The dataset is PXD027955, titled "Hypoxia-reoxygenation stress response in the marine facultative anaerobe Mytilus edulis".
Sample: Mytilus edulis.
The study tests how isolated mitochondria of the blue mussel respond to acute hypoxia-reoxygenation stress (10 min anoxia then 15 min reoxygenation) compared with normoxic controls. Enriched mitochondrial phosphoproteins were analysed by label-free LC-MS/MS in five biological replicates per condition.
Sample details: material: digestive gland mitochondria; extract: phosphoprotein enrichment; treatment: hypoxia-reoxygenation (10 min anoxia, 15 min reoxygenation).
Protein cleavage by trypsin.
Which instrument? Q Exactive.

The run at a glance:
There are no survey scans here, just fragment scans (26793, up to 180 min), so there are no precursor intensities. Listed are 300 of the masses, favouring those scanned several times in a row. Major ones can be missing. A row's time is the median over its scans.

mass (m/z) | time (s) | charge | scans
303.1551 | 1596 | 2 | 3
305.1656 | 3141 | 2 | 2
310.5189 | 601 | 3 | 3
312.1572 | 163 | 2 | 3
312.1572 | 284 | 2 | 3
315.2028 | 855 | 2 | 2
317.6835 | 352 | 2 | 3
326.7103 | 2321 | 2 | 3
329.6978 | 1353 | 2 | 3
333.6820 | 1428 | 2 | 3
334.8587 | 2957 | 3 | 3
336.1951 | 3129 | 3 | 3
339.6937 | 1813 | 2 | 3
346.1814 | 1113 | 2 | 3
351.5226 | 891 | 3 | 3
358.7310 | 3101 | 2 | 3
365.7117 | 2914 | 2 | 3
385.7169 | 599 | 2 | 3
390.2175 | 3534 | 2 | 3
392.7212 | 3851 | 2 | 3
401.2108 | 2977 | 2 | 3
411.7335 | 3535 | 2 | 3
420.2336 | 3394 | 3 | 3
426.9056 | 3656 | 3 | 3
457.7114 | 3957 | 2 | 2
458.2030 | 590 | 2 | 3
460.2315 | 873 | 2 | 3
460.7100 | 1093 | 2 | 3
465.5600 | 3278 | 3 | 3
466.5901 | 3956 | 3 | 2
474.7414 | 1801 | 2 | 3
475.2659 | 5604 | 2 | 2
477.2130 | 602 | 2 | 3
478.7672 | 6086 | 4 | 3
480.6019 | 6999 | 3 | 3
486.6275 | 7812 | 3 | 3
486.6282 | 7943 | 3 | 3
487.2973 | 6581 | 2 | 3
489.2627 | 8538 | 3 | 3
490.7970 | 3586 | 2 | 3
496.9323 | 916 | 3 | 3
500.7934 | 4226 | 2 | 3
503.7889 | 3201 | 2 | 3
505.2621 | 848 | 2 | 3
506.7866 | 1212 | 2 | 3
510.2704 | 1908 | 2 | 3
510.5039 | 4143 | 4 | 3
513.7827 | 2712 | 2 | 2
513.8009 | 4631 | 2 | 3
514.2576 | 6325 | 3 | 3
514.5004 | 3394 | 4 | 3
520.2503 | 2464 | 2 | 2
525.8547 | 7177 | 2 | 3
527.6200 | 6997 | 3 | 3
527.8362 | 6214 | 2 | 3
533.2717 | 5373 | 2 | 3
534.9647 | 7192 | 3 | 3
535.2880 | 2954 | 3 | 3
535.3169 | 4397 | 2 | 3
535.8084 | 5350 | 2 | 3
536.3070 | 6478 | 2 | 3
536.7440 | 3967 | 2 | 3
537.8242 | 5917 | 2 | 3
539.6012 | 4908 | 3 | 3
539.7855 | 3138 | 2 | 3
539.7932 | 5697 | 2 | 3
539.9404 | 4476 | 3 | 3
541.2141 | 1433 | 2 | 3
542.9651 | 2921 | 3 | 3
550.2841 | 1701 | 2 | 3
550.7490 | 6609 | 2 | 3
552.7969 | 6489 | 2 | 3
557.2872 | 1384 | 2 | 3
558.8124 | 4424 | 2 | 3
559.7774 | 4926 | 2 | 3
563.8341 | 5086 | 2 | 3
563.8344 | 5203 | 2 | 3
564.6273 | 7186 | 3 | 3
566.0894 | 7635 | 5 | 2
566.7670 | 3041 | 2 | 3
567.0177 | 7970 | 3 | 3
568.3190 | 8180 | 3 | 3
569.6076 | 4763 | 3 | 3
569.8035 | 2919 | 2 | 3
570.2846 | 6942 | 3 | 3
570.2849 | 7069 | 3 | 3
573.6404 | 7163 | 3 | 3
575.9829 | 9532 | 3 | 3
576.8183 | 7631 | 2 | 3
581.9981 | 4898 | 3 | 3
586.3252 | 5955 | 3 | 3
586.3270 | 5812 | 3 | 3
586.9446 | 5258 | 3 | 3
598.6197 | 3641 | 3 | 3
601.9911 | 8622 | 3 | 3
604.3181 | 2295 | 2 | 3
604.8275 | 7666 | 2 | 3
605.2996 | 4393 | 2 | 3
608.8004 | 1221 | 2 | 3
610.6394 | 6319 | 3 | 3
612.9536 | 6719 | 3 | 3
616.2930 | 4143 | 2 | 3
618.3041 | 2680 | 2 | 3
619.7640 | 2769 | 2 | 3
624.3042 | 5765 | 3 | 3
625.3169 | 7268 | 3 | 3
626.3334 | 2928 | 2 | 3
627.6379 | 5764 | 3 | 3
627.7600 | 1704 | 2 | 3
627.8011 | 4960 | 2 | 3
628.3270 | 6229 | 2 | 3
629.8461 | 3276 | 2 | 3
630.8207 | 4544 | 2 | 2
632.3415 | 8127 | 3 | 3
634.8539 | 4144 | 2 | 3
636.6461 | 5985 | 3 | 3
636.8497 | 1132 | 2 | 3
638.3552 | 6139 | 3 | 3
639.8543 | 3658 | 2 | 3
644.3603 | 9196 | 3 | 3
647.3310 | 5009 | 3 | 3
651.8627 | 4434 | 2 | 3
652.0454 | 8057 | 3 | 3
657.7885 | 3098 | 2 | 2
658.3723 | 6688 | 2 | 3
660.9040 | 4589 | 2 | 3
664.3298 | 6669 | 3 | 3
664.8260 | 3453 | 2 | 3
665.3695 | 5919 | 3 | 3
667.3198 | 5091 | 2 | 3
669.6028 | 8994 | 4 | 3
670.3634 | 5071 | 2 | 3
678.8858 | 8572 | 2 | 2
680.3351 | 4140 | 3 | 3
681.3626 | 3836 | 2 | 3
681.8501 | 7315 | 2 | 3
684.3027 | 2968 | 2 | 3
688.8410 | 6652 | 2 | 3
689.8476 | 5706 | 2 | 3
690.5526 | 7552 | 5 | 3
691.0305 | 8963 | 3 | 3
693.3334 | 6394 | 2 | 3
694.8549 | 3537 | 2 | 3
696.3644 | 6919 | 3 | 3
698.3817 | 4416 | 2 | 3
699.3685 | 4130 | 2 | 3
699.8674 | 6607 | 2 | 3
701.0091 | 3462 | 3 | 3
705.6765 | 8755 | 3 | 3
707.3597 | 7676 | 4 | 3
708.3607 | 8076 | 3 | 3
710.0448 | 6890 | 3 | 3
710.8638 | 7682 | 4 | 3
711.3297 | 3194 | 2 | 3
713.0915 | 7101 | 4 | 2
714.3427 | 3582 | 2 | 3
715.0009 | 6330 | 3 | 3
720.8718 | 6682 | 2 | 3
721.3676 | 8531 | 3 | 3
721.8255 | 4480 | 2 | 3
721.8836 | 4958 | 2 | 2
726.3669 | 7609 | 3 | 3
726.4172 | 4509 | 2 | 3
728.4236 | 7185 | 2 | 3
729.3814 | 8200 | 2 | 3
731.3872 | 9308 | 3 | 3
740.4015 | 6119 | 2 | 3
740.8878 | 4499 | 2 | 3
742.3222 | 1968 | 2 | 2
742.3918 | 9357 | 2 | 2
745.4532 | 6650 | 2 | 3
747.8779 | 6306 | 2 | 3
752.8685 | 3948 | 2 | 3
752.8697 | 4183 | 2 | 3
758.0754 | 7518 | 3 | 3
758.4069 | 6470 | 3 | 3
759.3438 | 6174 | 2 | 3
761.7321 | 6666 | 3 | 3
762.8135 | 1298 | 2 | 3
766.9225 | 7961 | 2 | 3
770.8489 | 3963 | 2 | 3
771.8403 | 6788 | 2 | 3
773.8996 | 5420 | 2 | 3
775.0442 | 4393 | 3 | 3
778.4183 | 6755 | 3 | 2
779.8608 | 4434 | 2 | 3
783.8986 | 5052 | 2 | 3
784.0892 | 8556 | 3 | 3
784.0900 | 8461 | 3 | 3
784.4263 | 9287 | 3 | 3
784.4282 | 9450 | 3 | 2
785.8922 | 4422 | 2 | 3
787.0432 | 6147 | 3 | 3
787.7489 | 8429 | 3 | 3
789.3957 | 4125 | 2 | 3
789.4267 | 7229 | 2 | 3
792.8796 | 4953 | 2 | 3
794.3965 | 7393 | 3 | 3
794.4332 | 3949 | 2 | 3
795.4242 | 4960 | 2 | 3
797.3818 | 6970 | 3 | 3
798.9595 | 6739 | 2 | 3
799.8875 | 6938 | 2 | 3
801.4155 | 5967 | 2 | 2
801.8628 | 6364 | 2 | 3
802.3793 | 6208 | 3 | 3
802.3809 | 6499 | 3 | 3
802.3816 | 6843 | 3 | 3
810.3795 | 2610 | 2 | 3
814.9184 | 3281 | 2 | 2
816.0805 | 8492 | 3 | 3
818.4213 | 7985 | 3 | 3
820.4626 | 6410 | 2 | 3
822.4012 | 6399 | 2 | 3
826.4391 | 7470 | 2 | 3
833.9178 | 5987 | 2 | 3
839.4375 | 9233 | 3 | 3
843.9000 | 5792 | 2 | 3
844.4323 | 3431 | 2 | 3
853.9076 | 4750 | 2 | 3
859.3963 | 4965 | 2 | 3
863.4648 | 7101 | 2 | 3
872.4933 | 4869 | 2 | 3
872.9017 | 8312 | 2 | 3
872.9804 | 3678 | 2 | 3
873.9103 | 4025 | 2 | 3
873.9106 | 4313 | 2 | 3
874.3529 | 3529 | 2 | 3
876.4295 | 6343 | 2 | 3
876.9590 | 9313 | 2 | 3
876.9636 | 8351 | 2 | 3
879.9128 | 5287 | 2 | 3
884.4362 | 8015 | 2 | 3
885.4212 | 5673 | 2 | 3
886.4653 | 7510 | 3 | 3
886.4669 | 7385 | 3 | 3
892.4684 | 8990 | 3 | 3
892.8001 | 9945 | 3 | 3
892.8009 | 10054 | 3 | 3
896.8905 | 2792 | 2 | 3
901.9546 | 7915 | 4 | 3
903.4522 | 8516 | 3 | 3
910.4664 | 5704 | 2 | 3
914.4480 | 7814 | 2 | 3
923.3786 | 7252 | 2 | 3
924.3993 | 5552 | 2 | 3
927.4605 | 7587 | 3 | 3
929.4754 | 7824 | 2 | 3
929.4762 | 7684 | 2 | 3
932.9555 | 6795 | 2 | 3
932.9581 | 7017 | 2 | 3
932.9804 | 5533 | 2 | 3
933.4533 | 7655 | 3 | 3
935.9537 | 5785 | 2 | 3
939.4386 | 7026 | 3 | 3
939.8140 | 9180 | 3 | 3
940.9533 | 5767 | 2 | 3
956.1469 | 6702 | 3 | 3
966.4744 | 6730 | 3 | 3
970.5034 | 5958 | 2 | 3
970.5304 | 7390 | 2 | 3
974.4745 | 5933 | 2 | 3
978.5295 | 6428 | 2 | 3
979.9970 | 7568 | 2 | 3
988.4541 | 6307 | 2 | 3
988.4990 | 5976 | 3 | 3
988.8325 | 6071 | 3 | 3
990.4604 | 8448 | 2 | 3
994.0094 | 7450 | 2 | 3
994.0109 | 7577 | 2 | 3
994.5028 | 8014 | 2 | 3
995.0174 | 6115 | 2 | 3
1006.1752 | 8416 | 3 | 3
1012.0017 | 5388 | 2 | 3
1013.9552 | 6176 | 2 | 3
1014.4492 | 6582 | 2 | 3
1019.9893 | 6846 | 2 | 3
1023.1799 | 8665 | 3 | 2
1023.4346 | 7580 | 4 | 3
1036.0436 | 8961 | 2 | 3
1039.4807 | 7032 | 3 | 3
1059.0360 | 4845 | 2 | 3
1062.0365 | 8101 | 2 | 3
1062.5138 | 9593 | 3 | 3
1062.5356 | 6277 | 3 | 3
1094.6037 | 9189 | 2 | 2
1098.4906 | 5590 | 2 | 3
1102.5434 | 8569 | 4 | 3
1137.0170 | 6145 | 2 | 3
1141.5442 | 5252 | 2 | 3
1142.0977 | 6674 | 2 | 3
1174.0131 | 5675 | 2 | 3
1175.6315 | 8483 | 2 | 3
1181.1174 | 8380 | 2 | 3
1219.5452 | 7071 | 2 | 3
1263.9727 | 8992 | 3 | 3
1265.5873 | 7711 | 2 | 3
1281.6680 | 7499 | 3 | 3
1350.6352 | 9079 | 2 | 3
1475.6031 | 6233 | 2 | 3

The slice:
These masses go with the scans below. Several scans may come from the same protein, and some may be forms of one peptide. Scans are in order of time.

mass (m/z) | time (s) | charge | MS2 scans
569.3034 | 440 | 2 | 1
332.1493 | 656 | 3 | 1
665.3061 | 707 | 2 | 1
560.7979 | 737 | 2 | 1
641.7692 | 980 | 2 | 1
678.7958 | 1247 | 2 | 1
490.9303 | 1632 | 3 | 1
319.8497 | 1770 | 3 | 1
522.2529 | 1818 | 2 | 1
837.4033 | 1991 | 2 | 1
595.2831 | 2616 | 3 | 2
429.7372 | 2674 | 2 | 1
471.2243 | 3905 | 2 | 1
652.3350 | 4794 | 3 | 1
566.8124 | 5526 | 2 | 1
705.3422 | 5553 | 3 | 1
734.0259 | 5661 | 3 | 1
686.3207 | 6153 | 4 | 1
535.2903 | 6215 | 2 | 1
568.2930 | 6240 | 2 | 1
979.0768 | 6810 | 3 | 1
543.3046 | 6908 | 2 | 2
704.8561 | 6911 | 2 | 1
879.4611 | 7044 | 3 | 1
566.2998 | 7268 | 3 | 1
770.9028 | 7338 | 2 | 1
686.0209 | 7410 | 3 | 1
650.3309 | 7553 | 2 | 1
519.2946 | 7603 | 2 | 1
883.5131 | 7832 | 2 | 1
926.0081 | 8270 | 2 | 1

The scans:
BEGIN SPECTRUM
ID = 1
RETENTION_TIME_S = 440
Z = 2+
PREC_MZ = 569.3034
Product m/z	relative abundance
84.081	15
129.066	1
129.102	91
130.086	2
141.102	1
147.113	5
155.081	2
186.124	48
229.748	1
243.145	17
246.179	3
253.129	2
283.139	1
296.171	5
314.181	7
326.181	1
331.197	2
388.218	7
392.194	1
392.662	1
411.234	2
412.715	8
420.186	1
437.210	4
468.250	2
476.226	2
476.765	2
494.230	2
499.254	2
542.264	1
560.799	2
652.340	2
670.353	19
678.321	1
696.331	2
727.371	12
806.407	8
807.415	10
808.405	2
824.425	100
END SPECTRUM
Plausible peptides:
1. AGGKPGPGQGPSK | 0.99
Peak identities: {"y1": 147.113, "y3": 331.197, "y4": 388.218, "y7": 670.353, "y8": 727.371, "y9": 824.425, "y9++": 412.715, "y10++": 476.765, "b2": 129.066, "b4": 314.181, "b5": 411.234, "b10": 807.415, "y1-H2O": 129.102, "y1-NH3": 130.086, "y5-NH3": 499.254, "y7-H2O": 652.340, "y9-H2O": 806.407, "b4-H2O": 296.171, "PG internal": 155.081, "GK internal": 186.124, "GGK internal": 243.145, "PGQ internal": 283.139, "PGPGQ internal": 437.210, "imm K-NH3": 84.081}

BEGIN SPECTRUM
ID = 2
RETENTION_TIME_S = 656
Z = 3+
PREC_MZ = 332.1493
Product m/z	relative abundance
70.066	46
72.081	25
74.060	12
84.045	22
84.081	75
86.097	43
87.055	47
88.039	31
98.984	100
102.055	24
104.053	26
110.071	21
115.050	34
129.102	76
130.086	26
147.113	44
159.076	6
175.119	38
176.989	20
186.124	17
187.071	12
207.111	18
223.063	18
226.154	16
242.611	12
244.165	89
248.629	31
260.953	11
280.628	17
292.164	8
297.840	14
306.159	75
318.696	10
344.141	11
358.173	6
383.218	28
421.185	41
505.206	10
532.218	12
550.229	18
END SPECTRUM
Plausible peptides:
1. GGKDM[Oxidation]MDPK | 0.70
2. GGKDMM[Oxidation]DPK | 0.15
The peaks do not settle the modification site.
Peak identities, taking the likeliest candidate: {"y1": 147.113, "y1++": 74.060, "y2": 244.165, "b2": 115.050, "b4": 358.173, "b5": 505.206, "y1-H2O": 129.102, "y1-NH3": 130.086, "y2-H2O": 226.154, "a2": 87.055, "imm P": 70.066, "imm K-NH3": 84.081, "imm D": 88.039, "imm M": 104.053}

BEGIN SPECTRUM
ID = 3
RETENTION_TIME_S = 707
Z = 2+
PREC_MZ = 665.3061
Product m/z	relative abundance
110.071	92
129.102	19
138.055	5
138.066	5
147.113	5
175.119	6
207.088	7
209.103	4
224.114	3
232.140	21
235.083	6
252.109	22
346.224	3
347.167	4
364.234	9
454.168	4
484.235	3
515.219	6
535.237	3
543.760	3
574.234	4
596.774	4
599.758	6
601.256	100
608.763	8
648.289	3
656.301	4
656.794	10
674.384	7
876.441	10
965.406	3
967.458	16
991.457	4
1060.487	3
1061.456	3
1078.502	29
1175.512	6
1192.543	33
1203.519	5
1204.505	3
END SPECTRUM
Plausible peptides:
1. HNSDSDRKEEL | 0.99
Peak identities: {"y5": 674.384, "y7": 876.441, "y9": 1078.502, "y10": 1192.543, "y10++": 596.774, "b2": 252.109, "b4": 454.168, "b9++": 535.237, "b10++": 599.758, "y9-H2O": 1060.487, "y10-NH3": 1175.512, "b2-NH3": 235.083, "a2": 224.114, "precursor-H2O++": 656.301, "precursor-NH3++": 656.794, "imm H": 110.071}

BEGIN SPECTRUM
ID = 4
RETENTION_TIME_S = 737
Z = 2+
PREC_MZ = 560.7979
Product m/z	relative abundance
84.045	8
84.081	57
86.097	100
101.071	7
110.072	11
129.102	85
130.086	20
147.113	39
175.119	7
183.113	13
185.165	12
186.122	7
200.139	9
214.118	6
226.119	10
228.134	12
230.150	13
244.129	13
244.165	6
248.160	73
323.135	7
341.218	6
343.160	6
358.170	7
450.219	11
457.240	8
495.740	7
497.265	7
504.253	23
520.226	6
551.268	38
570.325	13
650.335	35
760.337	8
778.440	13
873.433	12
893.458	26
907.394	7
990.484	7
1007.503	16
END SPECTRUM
Plausible peptides:
1. INDKVTSDTK | 0.99
Peak identities: {"y1": 147.113, "y2": 248.160, "y4": 450.219, "y5": 551.268, "y6": 650.335, "y8": 893.458, "y9": 1007.503, "y9++": 504.253, "b2": 228.134, "b3": 343.160, "b5": 570.325, "b8": 873.433, "y1-H2O": 129.102, "y1-NH3": 130.086, "y2-H2O": 230.150, "y9-NH3++": 495.740, "a2": 200.139, "DK internal": 244.129, "NDK internal": 358.170, "NDKV internal": 457.240, "imm K-NH3": 84.081, "imm L/I": 86.097}

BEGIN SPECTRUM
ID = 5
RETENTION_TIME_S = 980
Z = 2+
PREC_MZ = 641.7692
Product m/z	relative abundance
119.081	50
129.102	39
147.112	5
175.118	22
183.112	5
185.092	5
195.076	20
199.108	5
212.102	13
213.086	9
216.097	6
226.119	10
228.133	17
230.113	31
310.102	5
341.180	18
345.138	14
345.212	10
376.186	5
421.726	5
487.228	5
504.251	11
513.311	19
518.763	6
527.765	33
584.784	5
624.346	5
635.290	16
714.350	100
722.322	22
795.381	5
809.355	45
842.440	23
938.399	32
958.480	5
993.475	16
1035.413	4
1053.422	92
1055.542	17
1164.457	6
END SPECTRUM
Plausible peptides:
1. TQDESSMNTNR | 0.99
Peak identities: {"y1": 175.118, "y4": 504.251, "y5": 635.290, "y6": 722.322, "y7": 809.355, "y8": 938.399, "y9": 1053.422, "b2": 230.113, "b3": 345.138, "y4-NH3": 487.228, "y9-H2O": 1035.413, "y10-NH3": 1164.457, "b2-H2O": 212.102, "b2-NH3": 213.086, "NT internal": 216.097}

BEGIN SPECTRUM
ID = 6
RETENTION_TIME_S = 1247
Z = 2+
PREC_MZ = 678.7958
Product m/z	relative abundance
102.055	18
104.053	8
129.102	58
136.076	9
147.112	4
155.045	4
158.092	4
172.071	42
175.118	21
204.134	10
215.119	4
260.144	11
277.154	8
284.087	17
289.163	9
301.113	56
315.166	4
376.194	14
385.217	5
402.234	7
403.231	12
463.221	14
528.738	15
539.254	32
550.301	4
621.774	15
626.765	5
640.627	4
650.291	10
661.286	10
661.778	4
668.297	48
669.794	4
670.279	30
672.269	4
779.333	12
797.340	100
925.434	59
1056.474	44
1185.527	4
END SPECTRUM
Plausible peptides:
1. NGEMKEEYSGGR | 0.99
Peak identities: {"y1": 175.118, "y3": 289.163, "y4": 376.194, "y5": 539.254, "y6": 668.297, "y7": 797.340, "y8": 925.434, "y8++": 463.221, "y9": 1056.474, "y9++": 528.738, "y10": 1185.527, "y11++": 621.774, "b2": 172.071, "b3": 301.113, "y1-NH3": 158.092, "y6-H2O": 650.291, "y7-H2O": 779.333, "b2-NH3": 155.045, "b3-NH3": 284.087, "b6-NH3": 672.269, "precursor-H2O++": 669.794, "precursor-NH3++": 670.279, "MK internal": 260.144, "imm E": 102.055, "imm M": 104.053, "imm Y": 136.076}

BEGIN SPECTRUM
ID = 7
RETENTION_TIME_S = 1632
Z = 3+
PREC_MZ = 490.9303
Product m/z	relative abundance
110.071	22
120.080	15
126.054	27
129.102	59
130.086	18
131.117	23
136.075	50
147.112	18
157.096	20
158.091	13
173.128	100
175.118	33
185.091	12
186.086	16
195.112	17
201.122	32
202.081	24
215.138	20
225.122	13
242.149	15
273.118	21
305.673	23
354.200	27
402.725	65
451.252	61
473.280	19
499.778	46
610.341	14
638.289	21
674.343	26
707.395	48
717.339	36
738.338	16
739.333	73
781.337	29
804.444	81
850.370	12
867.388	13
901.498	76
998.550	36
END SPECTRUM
Plausible peptides:
1. ISNASPPPPHAINR | 0.99
Peak identities: {"y1": 175.118, "y4": 473.280, "y5": 610.341, "y5++": 305.673, "y6": 707.395, "y6++": 354.200, "y7": 804.444, "y7++": 402.725, "y8": 901.498, "y8++": 451.252, "y9": 998.550, "y9++": 499.778, "b2": 201.122, "y1-NH3": 158.091, "a2": 173.128, "SP-CO internal": 157.096, "SP internal": 185.091, "NA internal": 186.086, "PP internal": 195.112, "SN internal": 202.081, "SNA internal": 273.118, "imm H": 110.071}

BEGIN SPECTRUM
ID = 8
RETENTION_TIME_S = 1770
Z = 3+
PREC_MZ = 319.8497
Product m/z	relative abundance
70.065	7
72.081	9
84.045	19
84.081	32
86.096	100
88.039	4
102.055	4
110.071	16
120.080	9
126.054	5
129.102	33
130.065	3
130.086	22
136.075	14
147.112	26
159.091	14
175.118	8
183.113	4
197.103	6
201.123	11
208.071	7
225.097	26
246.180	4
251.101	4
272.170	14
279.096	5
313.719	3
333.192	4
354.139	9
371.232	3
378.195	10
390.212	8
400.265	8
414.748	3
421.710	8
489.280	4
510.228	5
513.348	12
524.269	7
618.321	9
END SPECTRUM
Plausible peptides:
1. ESDILKPR | 0.99
Peak identities: {"y1": 175.118, "y2": 272.170, "y3": 400.265, "y4": 513.348, "y5++": 313.719, "y6++": 371.232, "y7++": 414.748, "a1": 102.055, "imm P": 70.065, "imm E-H2O": 84.045, "imm K-NH3": 84.081, "imm L/I": 86.096, "imm D": 88.039}

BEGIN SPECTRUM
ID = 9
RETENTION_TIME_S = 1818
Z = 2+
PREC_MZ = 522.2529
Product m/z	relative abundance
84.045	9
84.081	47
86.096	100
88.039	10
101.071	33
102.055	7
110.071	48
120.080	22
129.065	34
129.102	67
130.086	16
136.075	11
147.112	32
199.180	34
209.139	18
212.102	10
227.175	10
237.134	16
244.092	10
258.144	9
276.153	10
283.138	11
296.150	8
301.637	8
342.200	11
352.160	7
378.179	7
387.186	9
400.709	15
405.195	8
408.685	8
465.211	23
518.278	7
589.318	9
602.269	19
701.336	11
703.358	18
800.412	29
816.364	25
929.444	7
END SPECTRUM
Plausible peptides:
1. GADPNALEEK | 0.99
Peak identities: {"y1": 147.112, "y2": 276.153, "y3": 405.195, "y4": 518.278, "y5": 589.318, "y6": 703.358, "y7": 800.412, "y7++": 400.709, "b2": 129.065, "b3": 244.092, "y1-H2O": 129.102, "y1-NH3": 130.086, "y2-H2O": 258.144, "y3-H2O": 387.186, "a2": 101.071, "PN internal": 212.102, "PNA internal": 283.138, "imm E-H2O": 84.045, "imm K-NH3": 84.081, "imm L/I": 86.096, "imm D": 88.039, "imm E": 102.055}

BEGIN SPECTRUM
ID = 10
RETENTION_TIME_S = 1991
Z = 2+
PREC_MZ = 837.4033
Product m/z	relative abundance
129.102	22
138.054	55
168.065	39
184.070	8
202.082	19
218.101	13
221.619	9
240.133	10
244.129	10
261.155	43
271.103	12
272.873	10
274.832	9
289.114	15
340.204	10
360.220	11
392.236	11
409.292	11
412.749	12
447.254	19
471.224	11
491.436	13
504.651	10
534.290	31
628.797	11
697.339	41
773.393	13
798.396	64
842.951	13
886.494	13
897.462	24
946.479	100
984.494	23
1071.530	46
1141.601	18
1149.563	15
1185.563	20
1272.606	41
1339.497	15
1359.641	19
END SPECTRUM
Plausible peptides:
1. ISNSSNSSVTYSSVNK | 0.99
Peak identities: {"y2": 261.155, "y3": 360.220, "y4": 447.254, "y5": 534.290, "y6": 697.339, "y7": 798.396, "y8": 897.462, "y9": 984.494, "y10": 1071.530, "y11": 1185.563, "y12": 1272.606, "y13": 1359.641, "y1-H2O": 129.102, "y2-NH3": 244.129, "b5-H2O": 471.224, "SN-H2O internal": 184.070, "SN internal": 202.082, "SNS-H2O internal": 271.103, "SNS internal": 289.114}

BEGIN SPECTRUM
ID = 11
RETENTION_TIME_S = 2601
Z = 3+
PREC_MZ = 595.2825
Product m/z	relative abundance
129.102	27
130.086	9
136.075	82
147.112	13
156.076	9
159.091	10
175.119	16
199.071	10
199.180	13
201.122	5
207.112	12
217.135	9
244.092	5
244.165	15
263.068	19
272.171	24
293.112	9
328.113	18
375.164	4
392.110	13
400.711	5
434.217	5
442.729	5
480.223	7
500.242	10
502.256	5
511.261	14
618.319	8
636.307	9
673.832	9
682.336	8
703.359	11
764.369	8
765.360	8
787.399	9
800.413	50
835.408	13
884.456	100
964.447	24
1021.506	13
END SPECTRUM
Plausible peptides:
1. EGAYENVHPQENQIR | 0.90
Peak identities: {"y1": 175.119, "y6": 787.399, "y7": 884.456, "y7++": 442.729, "y8": 1021.506, "y8++": 511.261, "y11++": 682.336, "y7-NH3++": 434.217, "y8-H2O++": 502.256, "y11-NH3++": 673.832, "EN internal": 244.092, "YE internal": 293.112, "imm Y": 136.075}

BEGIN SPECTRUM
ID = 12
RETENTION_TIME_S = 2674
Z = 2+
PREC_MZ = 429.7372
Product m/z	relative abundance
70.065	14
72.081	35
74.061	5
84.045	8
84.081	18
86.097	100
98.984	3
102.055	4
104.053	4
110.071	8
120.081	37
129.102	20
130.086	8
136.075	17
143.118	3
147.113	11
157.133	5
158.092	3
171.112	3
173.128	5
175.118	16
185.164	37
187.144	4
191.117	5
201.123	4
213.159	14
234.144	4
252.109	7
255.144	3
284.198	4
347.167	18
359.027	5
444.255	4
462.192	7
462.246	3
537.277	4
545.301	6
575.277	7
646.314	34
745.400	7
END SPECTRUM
Plausible peptides:
1. LVAIDGDR | 0.99
Peak identities: {"y1": 175.118, "y3": 347.167, "y4": 462.192, "y5": 575.277, "y6": 646.314, "b2": 213.159, "b3": 284.198, "y1-NH3": 158.092, "a2": 185.164, "VA-CO internal": 143.118, "VA internal": 171.112, "imm V": 72.081, "imm L/I": 86.097}

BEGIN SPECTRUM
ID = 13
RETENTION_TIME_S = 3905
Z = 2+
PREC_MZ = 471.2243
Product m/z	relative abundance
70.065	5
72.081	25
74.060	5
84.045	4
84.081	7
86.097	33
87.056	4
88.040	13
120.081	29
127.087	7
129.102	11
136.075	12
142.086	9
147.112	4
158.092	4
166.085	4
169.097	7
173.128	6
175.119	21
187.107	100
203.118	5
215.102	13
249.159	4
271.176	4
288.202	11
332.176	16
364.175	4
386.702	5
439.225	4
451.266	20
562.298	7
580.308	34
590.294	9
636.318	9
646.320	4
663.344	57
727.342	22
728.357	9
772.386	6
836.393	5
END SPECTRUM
Plausible peptides:
1. DVM[Oxidation]EYLR | 0.99
Peak identities: {"y1": 175.119, "y2": 288.202, "y3": 451.266, "y4": 580.308, "y5": 727.342, "y5++": 364.175, "b2": 215.102, "y1-NH3": 158.092, "y2-NH3": 271.176, "y4-H2O": 562.298, "y5-CH4SO": 663.344, "y5-CH4SO++": 332.176, "a1": 88.040, "a2": 187.107, "precursor-CH4SO++": 439.225, "imm V": 72.081, "imm E-H2O": 84.045, "imm L/I": 86.097, "imm Y": 136.075}

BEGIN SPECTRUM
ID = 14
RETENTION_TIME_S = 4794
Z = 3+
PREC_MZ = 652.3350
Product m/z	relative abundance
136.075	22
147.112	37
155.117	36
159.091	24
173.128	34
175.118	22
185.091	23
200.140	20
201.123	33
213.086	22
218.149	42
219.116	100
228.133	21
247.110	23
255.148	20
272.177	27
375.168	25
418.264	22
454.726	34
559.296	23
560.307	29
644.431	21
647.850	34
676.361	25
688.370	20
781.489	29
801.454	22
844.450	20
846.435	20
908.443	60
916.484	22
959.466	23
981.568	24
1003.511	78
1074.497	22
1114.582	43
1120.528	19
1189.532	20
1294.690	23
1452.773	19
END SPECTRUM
Plausible peptides:
1. M[Oxidation]VQQTGPSEAEHLLSIAK | 0.99
Peak identities: {"y1": 147.112, "y2": 218.149, "y4": 418.264, "y6": 644.431, "y7": 781.489, "y9": 981.568, "y12": 1294.690, "y12++": 647.850, "y13++": 676.361, "y14": 1452.773, "b2": 247.110, "b3": 375.168, "y2-H2O": 200.140, "y2-NH3": 201.123, "y16-NH3++": 846.435, "a2": 219.116, "PS internal": 185.091, "VQ internal": 228.133}

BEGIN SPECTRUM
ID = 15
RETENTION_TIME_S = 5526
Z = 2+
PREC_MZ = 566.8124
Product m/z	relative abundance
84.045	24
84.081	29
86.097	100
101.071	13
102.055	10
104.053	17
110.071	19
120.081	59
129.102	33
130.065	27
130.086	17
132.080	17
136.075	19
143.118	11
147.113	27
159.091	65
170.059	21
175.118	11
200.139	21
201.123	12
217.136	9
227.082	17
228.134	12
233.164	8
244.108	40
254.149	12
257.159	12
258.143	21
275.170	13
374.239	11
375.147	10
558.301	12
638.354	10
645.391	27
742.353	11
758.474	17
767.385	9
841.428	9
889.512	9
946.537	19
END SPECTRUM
Plausible peptides:
1. WGMIGTLVQK | 0.99
Peak identities: {"y1": 147.113, "y2": 275.170, "y3": 374.239, "y6": 645.391, "y7": 758.474, "y8": 889.512, "y9": 946.537, "b2": 244.108, "b3": 375.147, "y1-H2O": 129.102, "y1-NH3": 130.086, "y2-H2O": 257.159, "y2-NH3": 258.143, "precursor-NH3++": 558.301, "VQ-CO internal": 200.139, "VQ internal": 228.134, "imm Q-NH3": 84.045, "imm K-NH3": 84.081, "imm L/I": 86.097, "imm Q": 101.071, "imm M": 104.053, "imm W": 159.091}

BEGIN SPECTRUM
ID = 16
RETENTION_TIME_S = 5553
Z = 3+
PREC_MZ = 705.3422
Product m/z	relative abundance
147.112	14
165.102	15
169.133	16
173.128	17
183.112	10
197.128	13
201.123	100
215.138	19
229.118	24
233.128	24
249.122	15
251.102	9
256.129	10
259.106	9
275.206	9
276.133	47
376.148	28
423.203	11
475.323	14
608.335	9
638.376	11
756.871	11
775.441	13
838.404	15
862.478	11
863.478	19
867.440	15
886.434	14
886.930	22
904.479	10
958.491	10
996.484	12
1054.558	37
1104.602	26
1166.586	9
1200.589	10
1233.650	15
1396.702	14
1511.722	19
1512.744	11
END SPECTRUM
Plausible peptides:
1. DLNPYDYESIEHYSLKK | 0.99
Peak identities: {"y1": 147.112, "y2": 275.206, "y4": 475.323, "y5": 638.376, "y6": 775.441, "y7": 904.479, "y9": 1104.602, "y10": 1233.650, "y11": 1396.702, "y12": 1511.722, "y14++": 886.434, "b2": 229.118, "a2": 201.123, "PYD internal": 376.148, "y14++ isotope": 886.930}

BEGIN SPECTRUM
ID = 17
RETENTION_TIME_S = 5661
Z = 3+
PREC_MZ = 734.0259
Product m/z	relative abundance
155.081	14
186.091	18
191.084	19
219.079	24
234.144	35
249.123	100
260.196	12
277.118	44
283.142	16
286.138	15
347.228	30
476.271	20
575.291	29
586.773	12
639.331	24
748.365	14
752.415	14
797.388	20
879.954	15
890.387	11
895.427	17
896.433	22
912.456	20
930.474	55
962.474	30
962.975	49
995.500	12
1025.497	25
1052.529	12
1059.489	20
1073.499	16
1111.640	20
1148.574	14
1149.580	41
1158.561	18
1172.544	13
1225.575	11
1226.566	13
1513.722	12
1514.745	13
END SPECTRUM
Plausible peptides:
1. FETGNARPAEIDM[Oxidation]LYELSK | 0.90
Peak identities: {"y2": 234.144, "y3": 347.228, "y4": 476.271, "y5": 639.331, "y6": 752.415, "y17++": 962.474, "b2": 277.118, "b10": 1073.499, "y17-CH4SO++": 930.474, "a2": 249.123, "y17++ isotope": 962.975}

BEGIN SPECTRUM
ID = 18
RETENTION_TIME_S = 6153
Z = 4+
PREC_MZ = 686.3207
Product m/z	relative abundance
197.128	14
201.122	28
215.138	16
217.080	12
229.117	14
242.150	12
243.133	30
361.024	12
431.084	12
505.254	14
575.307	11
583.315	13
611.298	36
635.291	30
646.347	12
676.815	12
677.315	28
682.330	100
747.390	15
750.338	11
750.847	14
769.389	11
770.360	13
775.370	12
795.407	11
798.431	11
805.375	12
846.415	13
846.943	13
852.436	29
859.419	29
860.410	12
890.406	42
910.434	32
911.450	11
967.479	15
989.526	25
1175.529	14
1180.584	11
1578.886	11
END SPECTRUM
Plausible peptides:
1. VLREDTASHMETEQFDGIAC[Carbamidomethyl]YLR picked at isotope +1 | 0.80
2. VLREDTASHMETEQ[Deamidated]FDGIAC[Carbamidomethyl]YLR | 0.10
Either deamidation, or the instrument picked a heavier isotope.
Peak identities, taking the likeliest candidate: {"y4": 611.298, "y5": 682.330, "y6": 795.407, "y7": 852.436, "y8": 967.479, "b9++": 505.254, "b11++": 635.291, "b13++": 750.338, "b12-H2O++": 676.815, "b12-NH3++": 677.315, "b14-H2O++": 805.375, "GIA internal": 242.150}

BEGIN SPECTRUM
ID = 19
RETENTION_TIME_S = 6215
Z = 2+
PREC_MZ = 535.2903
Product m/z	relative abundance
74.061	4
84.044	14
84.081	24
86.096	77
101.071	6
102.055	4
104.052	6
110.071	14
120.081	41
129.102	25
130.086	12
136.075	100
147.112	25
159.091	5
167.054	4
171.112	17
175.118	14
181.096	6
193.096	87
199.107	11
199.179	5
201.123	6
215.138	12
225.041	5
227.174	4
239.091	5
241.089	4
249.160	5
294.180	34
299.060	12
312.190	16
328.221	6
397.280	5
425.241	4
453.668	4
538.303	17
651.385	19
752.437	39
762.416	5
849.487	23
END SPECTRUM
Plausible peptides:
1. GYPTLLMFK | 0.99
Peak identities: {"y1": 147.112, "y2": 294.180, "y4": 538.303, "y5": 651.385, "y6": 752.437, "y7": 849.487, "y7++": 425.241, "y1-H2O": 129.102, "y1-NH3": 130.086, "a2": 193.096, "PT-CO internal": 171.112, "PT-H2O internal": 181.096, "PT internal": 199.107, "LL-CO internal": 199.179, "TL internal": 215.138, "LL internal": 227.174, "PTL internal": 312.190, "TLL internal": 328.221, "imm T": 74.061, "imm K-NH3": 84.081, "imm L/I": 86.096, "imm M": 104.052, "imm F": 120.081, "imm Y": 136.075}

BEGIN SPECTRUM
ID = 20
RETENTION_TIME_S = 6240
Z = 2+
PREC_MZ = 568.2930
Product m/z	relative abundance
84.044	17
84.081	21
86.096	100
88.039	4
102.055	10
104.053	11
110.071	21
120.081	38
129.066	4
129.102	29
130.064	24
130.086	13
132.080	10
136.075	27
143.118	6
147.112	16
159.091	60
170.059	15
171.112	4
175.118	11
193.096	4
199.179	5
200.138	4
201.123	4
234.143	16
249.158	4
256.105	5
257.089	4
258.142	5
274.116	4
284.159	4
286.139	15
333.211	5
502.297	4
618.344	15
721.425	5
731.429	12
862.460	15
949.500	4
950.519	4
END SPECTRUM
Plausible peptides:
1. WSMIGDLVSK | 0.99
Peak identities: {"y1": 147.112, "y2": 234.143, "y3": 333.211, "y6": 618.344, "y7": 731.429, "y8": 862.460, "y9": 949.500, "b2": 274.116, "y1-H2O": 129.102, "y1-NH3": 130.086, "b2-H2O": 256.105, "IG-CO internal": 143.118, "IG internal": 171.112, "IGD internal": 286.139, "imm K-NH3": 84.081, "imm L/I": 86.096, "imm D": 88.039, "imm M": 104.053, "imm W": 159.091}

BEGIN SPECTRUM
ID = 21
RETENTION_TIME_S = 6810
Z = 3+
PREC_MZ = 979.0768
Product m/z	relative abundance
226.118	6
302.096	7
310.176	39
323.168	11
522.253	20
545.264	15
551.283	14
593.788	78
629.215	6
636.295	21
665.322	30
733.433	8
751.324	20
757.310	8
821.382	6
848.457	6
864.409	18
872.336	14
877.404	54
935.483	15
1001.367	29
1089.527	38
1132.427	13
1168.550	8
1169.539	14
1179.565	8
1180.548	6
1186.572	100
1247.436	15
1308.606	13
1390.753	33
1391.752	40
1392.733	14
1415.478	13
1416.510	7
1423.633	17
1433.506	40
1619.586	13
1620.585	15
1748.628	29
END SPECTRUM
Plausible peptides:
1. QSSDSHFNDPYAYDEDESDFNLLAR | 0.90
Peak identities: {"y6": 733.433, "y7": 848.457, "y8": 935.483, "y10": 1179.565, "y11": 1308.606, "y12": 1423.633, "b9-NH3": 1001.367}
Looks chimeric with: KPDDWDDEMDGEWEPPQIDNPDYK/3 at m/z 978.74, with y2 310.176, y4 522.253, y5 636.295, y6 751.324, b6 757.310, y7 864.409, b7 872.336, b9 1132.427, y10 1186.572, b12 1433.506, b13 1619.586, b14 1748.628

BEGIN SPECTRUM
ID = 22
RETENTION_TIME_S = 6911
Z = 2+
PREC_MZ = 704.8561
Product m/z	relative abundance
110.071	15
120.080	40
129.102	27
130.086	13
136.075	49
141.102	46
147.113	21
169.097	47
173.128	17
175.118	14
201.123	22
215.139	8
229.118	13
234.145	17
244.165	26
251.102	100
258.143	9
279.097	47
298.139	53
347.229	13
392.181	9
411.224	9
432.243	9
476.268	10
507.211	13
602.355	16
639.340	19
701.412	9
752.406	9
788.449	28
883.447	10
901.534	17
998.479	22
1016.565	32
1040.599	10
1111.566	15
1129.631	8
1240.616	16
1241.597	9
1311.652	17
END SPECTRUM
Against scan 17, this peptide measures about 791.36 Da lighter. The peaks in common include scan 17's y2, y3, y4, y5 and y6.
Plausible peptides:
1. PAEIDMLYELSK | 0.99
Peak identities: {"y1": 147.113, "y2": 234.145, "y3": 347.229, "y4": 476.268, "y5": 639.340, "y6": 752.406, "y7": 883.447, "y8": 998.479, "y9": 1111.566, "y10": 1240.616, "y11": 1311.652, "b2": 169.097, "b3": 298.139, "b4": 411.224, "y1-H2O": 129.102, "y1-NH3": 130.086, "a2": 141.102, "LS-CO internal": 173.128, "LS internal": 201.123, "ID internal": 229.118, "imm Y": 136.075}

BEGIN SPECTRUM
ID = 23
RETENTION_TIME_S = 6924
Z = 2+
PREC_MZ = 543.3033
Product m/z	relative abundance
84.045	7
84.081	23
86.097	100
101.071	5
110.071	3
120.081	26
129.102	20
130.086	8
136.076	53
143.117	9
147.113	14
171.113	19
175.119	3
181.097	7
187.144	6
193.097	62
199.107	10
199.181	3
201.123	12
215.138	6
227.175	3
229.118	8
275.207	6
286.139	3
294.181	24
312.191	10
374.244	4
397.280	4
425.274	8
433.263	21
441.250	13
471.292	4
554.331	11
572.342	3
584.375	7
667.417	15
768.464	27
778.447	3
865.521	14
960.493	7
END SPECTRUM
Plausible peptides:
1. GYPTLLFFK | 0.99
Peak identities: {"y1": 147.113, "y2": 294.181, "y3": 441.250, "y4": 554.331, "y5": 667.417, "y6": 768.464, "y7": 865.521, "y7++": 433.263, "y1-H2O": 129.102, "y1-NH3": 130.086, "a2": 193.097, "PT-CO internal": 171.113, "PT-H2O internal": 181.097, "TL-CO internal": 187.144, "PT internal": 199.107, "LL-CO internal": 199.181, "TL internal": 215.138, "LL internal": 227.175, "PTL internal": 312.191, "LLF internal": 374.244, "PTLL internal": 425.274, "PTLLF internal": 572.342, "imm K-NH3": 84.081, "imm L/I": 86.097, "imm F": 120.081, "imm Y": 136.076}

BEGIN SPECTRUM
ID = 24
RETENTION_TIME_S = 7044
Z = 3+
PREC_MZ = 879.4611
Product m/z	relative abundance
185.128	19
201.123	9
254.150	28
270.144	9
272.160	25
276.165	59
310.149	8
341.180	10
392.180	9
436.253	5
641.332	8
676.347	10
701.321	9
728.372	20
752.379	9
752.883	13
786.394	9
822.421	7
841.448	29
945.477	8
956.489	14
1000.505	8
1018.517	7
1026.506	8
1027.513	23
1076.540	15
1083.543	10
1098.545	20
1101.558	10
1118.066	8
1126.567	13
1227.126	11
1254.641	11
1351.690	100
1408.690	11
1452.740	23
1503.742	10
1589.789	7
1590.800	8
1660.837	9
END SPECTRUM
Plausible peptides:
1. IASLSLYDIAHTPGVAADLSHIDTR | 0.99
Peak identities: {"y2": 276.165, "y5": 641.332, "y6": 728.372, "y7": 841.448, "y8": 956.489, "y9": 1027.513, "y10": 1098.545, "y12": 1254.641, "y13": 1351.690, "y13++": 676.347, "y14": 1452.740, "y15": 1589.789, "y16": 1660.837, "y19++": 1026.506, "y21++": 1126.567, "b2": 185.128, "b3": 272.160, "y15-H2O++": 786.394, "y21-NH3++": 1118.066, "b3-H2O": 254.150, "SL internal": 201.123, "AHT internal": 310.149, "LYD internal": 392.180, "y15 isotope": 1590.800}

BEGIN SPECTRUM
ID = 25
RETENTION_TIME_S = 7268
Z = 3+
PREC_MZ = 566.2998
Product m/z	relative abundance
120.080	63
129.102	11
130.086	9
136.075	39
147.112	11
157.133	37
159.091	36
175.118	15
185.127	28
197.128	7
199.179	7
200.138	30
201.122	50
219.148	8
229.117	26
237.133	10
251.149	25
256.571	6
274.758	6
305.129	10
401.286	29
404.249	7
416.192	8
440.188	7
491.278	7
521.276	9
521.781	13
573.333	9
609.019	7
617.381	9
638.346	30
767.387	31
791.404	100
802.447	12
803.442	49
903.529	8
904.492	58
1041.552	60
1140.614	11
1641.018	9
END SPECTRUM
Plausible peptides:
1. LAEGWVHLSMGDILR | 0.99
Peak identities: {"y1": 175.118, "y3": 401.286, "y5": 573.333, "y7": 791.404, "y8": 904.492, "y9": 1041.552, "y9++": 521.276, "y10": 1140.614, "b2": 185.127, "a2": 157.133, "LS internal": 201.122, "DI internal": 229.117, "VH internal": 237.133, "HL internal": 251.149, "imm W": 159.091}

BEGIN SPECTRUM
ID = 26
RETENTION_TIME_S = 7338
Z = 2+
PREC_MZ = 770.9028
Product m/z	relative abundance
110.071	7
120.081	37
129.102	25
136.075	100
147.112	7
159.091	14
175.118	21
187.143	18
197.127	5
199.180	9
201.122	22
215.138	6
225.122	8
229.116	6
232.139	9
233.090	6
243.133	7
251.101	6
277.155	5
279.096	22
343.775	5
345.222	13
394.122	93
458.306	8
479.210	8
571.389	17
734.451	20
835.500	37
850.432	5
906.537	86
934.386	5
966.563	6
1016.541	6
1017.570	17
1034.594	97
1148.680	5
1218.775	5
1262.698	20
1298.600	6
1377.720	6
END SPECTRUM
Plausible peptides:
1. YDDIQATYLLLGR | 0.99
Peak identities: {"y1": 175.118, "y2": 232.139, "y3": 345.222, "y4": 458.306, "y5": 571.389, "y6": 734.451, "y7": 835.500, "y8": 906.537, "y9": 1034.594, "y11": 1262.698, "y12": 1377.720, "b2": 279.096, "b3": 394.122, "y9-NH3": 1017.570, "a2": 251.101, "DI-CO internal": 201.122, "DI internal": 229.116, "YL internal": 277.155, "imm Y": 136.075}

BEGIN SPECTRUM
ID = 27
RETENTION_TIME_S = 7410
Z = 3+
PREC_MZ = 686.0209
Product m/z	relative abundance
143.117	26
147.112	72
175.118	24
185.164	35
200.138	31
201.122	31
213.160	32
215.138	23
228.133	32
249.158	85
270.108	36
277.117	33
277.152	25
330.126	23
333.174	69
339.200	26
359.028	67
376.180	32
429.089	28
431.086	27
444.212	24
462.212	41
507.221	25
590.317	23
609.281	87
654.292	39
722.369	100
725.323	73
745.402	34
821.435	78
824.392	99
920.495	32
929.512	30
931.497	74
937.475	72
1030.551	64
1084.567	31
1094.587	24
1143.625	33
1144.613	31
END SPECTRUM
Plausible peptides:
1. IYYPLQGNDAVVLFEGEK picked at isotope +1 | 0.90
Peak identities: {"y1": 147.112, "y3": 333.174, "y4": 462.212, "y5": 609.281, "y6": 722.369, "y7": 821.435, "y8": 920.495, "b2": 277.152, "y4-H2O": 444.212, "a2": 249.158, "PLQ internal": 339.200}

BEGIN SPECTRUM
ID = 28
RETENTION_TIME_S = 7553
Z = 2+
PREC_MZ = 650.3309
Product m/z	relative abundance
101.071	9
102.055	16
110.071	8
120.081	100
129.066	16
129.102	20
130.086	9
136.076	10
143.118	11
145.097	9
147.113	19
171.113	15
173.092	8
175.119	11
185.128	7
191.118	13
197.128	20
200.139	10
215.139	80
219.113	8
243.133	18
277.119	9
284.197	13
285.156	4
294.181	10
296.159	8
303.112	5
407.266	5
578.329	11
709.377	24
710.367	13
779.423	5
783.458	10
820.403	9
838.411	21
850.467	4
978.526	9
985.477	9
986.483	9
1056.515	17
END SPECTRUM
Plausible peptides:
1. EIAFEMGNLFK picked at isotope +1 | 0.99
Peak identities: {"y1": 147.113, "y2": 294.181, "y3": 407.266, "y5": 578.329, "y6": 709.377, "y7": 838.411, "y8": 985.477, "y9": 1056.515, "b2": 243.133, "y1-H2O": 129.102, "y1-NH3": 130.086, "y7-H2O": 820.403, "b3-H2O": 296.159, "a1": 102.055, "a2": 215.139, "IA internal": 185.128, "AF-CO internal": 191.118, "AF internal": 219.113, "FE internal": 277.119, "GNL internal": 285.156, "MGN internal": 303.112, "imm F": 120.081, "y8 isotope": 986.483}

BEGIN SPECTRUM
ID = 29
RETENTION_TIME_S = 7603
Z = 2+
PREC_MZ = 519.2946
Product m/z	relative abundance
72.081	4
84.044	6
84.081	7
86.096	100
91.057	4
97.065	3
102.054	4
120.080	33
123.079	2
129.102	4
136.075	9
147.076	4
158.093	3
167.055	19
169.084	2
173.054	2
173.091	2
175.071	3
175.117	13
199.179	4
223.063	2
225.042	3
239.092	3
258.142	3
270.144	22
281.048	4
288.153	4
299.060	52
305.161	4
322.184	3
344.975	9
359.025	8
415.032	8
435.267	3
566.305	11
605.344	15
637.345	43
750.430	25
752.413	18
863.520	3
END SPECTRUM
Plausible peptides:
1. SSLIAMLFR | 0.99
Peak identities: {"y1": 175.117, "y2": 322.184, "y3": 435.267, "y4": 566.305, "y5": 637.345, "y6": 750.430, "y7": 863.520, "b2": 175.071, "b3": 288.153, "y1-NH3": 158.093, "y2-NH3": 305.161, "b3-H2O": 270.144, "a2": 147.076, "imm L/I": 86.096, "imm F": 120.080}

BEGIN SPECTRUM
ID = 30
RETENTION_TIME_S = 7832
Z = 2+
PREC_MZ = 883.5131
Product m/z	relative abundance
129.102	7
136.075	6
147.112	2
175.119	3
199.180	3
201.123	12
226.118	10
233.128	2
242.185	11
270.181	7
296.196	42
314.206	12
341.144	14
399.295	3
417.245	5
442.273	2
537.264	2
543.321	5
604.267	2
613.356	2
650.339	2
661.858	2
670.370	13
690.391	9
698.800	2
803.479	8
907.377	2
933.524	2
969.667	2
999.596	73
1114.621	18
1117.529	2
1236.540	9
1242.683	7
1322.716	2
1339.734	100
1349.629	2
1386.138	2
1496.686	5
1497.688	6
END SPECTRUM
Plausible peptides:
1. ISIIPQDPVLFTGPLR | 0.99
Peak identities: {"y1": 175.119, "y4": 442.273, "y5": 543.321, "y6": 690.391, "y7": 803.479, "y9": 999.596, "y10": 1114.621, "y11": 1242.683, "y12": 1339.734, "y12++": 670.370, "b2": 201.123, "b3": 314.206, "y12-NH3": 1322.716, "y12-NH3++": 661.858, "b3-H2O": 296.196, "PQ internal": 226.118, "PQD internal": 341.144, "PQDPV internal": 537.264}

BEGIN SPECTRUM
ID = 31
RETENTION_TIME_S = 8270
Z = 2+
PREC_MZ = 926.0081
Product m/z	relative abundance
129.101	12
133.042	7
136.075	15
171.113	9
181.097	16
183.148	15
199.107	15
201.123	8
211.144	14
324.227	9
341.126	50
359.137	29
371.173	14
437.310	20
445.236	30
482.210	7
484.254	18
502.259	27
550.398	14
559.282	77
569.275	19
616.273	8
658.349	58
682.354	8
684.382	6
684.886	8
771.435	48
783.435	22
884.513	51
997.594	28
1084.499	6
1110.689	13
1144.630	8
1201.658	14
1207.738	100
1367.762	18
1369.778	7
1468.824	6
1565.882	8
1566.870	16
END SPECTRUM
Plausible peptides:
1. DGLPTC[Carbamidomethyl]PIILIVGGPGSGK | 0.99
Peak identities: {"y5": 445.236, "y6": 502.259, "y7": 559.282, "y8": 658.349, "y9": 771.435, "y10": 884.513, "y11": 997.594, "y12": 1110.689, "y13": 1207.738, "y14": 1367.762, "y14++": 684.382, "y15": 1468.824, "y16": 1565.882, "y16++": 783.435, "y1-H2O": 129.101, "y6-H2O": 484.254, "GL internal": 171.113, "PT-H2O internal": 181.097, "LP-CO internal": 183.148, "PT internal": 199.107, "LP internal": 211.144, "PII internal": 324.227, "PTC[Carbamidomethyl]-H2O internal": 341.126, "PTC[Carbamidomethyl] internal": 359.137, "C[Carbamidomethyl]PI internal": 371.173, "PIIL internal": 437.310, "PIILI internal": 550.398, "PTC[Carbamidomethyl]PI internal": 569.275, "PTC[Carbamidomethyl]PII internal": 682.354, "imm C(cam)": 133.042, "y14++ isotope": 684.886}

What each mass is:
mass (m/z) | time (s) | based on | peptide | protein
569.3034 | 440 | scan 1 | AGGKPGPGQGPSK | Uncharacterized protein (A0A8S3TJ10)
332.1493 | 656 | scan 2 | GGKDM[Oxidation]MDPK (site uncertain) | Uncharacterized protein (A0A8S3TJ10)
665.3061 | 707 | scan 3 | HNSDSDRKEEL | TXNDC5 (A0A8S3VG93)
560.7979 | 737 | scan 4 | INDKVTSDTK | Adk (A0A8S3S612)
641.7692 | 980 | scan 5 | TQDESSMNTNR | non-specific serine/threonine protein kinase (A0A8S3TAA1)
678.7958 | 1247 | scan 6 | NGEMKEEYSGGR | TXNDC5 (A0A8S3VG93)
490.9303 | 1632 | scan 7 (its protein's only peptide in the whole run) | ISNASPPPPHAINR | SLC23A1 (A0A8S3PYL8) (rests on one peptide)
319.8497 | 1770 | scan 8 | ESDILKPR | non-specific serine/threonine protein kinase (A0A8S3TAA1)
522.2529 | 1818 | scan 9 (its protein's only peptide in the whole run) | GADPNALEEK | Thioredoxin-like protein 1 (A0A8S3QJ24) (rests on one peptide)
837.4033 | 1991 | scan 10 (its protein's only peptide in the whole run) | ISNSSNSSVTYSSVNK | Uncharacterized protein (A0A8S3VPT3) (rests on one peptide)
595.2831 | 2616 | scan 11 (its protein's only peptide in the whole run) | EGAYENVHPQENQIR | poly(A)-specific ribonuclease (A0A8S3S9R9) (rests on one peptide)
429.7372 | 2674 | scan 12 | LVAIDGDR | Adk (A0A8S3S612)
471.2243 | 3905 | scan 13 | DVM[Oxidation]EYLR | Uncharacterized protein (A0A8S3TJ10)
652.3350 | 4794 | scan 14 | M[Oxidation]VQQTGPSEAEHLLSIAK | ABCC4 (A0A8S3TXI7)
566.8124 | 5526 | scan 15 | WGMIGTLVQK | Adk (A0A8S3S612)
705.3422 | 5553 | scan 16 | DLNPYDYESIEHYSLKK | Metalloendopeptidase (A0A8S3R2X0)
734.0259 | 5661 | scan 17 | FETGNARPAEIDM[Oxidation]LYELSK | NADH dehydrogenase [ubiquinone] flavoprotein 1, mitochondrial (A0A8S3TEM8)
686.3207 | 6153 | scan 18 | VLREDTASHMETEQFDGIAC[Carbamidomethyl]YLR picked at isotope +1 (uncertain) | Uncharacterized protein (A0A8S3TJ10)
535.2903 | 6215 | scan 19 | GYPTLLMFK | TXNDC5 (A0A8S3VG93)
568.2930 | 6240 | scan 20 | WSMIGDLVSK | Adk (A0A8S3S612)
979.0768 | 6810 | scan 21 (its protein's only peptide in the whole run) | QSSDSHFNDPYAYDEDESDFNLLAR | PARP9 (A0A8S3PZ66) (rests on one peptide)
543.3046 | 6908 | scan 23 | GYPTLLFFK | TXNDC5 (A0A8S3VG93)
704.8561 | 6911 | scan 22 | PAEIDMLYELSK | NADH dehydrogenase [ubiquinone] flavoprotein 1, mitochondrial (A0A8S3TEM8)
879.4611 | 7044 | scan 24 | IASLSLYDIAHTPGVAADLSHIDTR | Malate dehydrogenase (A0A8S3V8F3)
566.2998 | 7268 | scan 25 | LAEGWVHLSMGDILR | Adk (A0A8S3S612)
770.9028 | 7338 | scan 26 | YDDIQATYLLLGR | non-specific serine/threonine protein kinase (A0A8S3TAA1)
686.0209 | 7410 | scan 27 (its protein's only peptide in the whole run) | IYYPLQGNDAVVLFEGEK picked at isotope +1 | PARP9 (A0A8S3PZ66) (rests on one peptide)
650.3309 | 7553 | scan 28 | EIAFEMGNLFK picked at isotope +1 | Adk (A0A8S3S612)
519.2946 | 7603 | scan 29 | SSLIAMLFR | ABCC4 (A0A8S3TXI7)
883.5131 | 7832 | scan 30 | ISIIPQDPVLFTGPLR | ABCC4 (A0A8S3TXI7)
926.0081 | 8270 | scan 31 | DGLPTC[Carbamidomethyl]PIILIVGGPGSGK | Adk (A0A8S3S612)

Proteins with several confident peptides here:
- Scans 1, 2, 13 and 18: 4 peptides of Uncharacterized protein (MEDL_44319, A0A8S3TJ10). These scans cover residues 271-292 and 309-338 of its 525 residues.
- Scans 3, 6, 19 and 23: 4 peptides of TXNDC5 (MEDL_68026, A0A8S3VG93). These scans cover residues 114-122, 253-264, 394-402 and 426-436 of its 436 residues.
- Scans 4, 12, 15, 20, 25, 28 and 31: 7 peptides of Adk (MEDL_29459, A0A8S3S612). These scans cover residues 141-150, 185-199, 212-221, 338-348, 417-435, 472-481 and 587-594 of its 845 residues.
- Scans 5, 8 and 26: 3 peptides of non-specific serine/threonine protein kinase (MEDL_43254, A0A8S3TAA1). These scans cover residues 388-400, 705-715 and 748-755 of its 852 residues.
- Scans 14, 29 and 30: 3 peptides of ABCC4 (MEDL_50747, A0A8S3TXI7). These scans cover residues 833-841, 868-883 and 1023-1040 of its 1204 residues.
- Scans 17 and 22: 2 peptides of NADH dehydrogenase [ubiquinone] flavoprotein 1, mitochondrial (MEDL_44865, A0A8S3TEM8). These scans cover residues 163-181 of its 227 residues.
- Scans 21 and 27: 2 peptides of PARP9 (MEDL_4745, A0A8S3PZ66). These scans cover residues 38-55 and 210-234 of its 806 residues.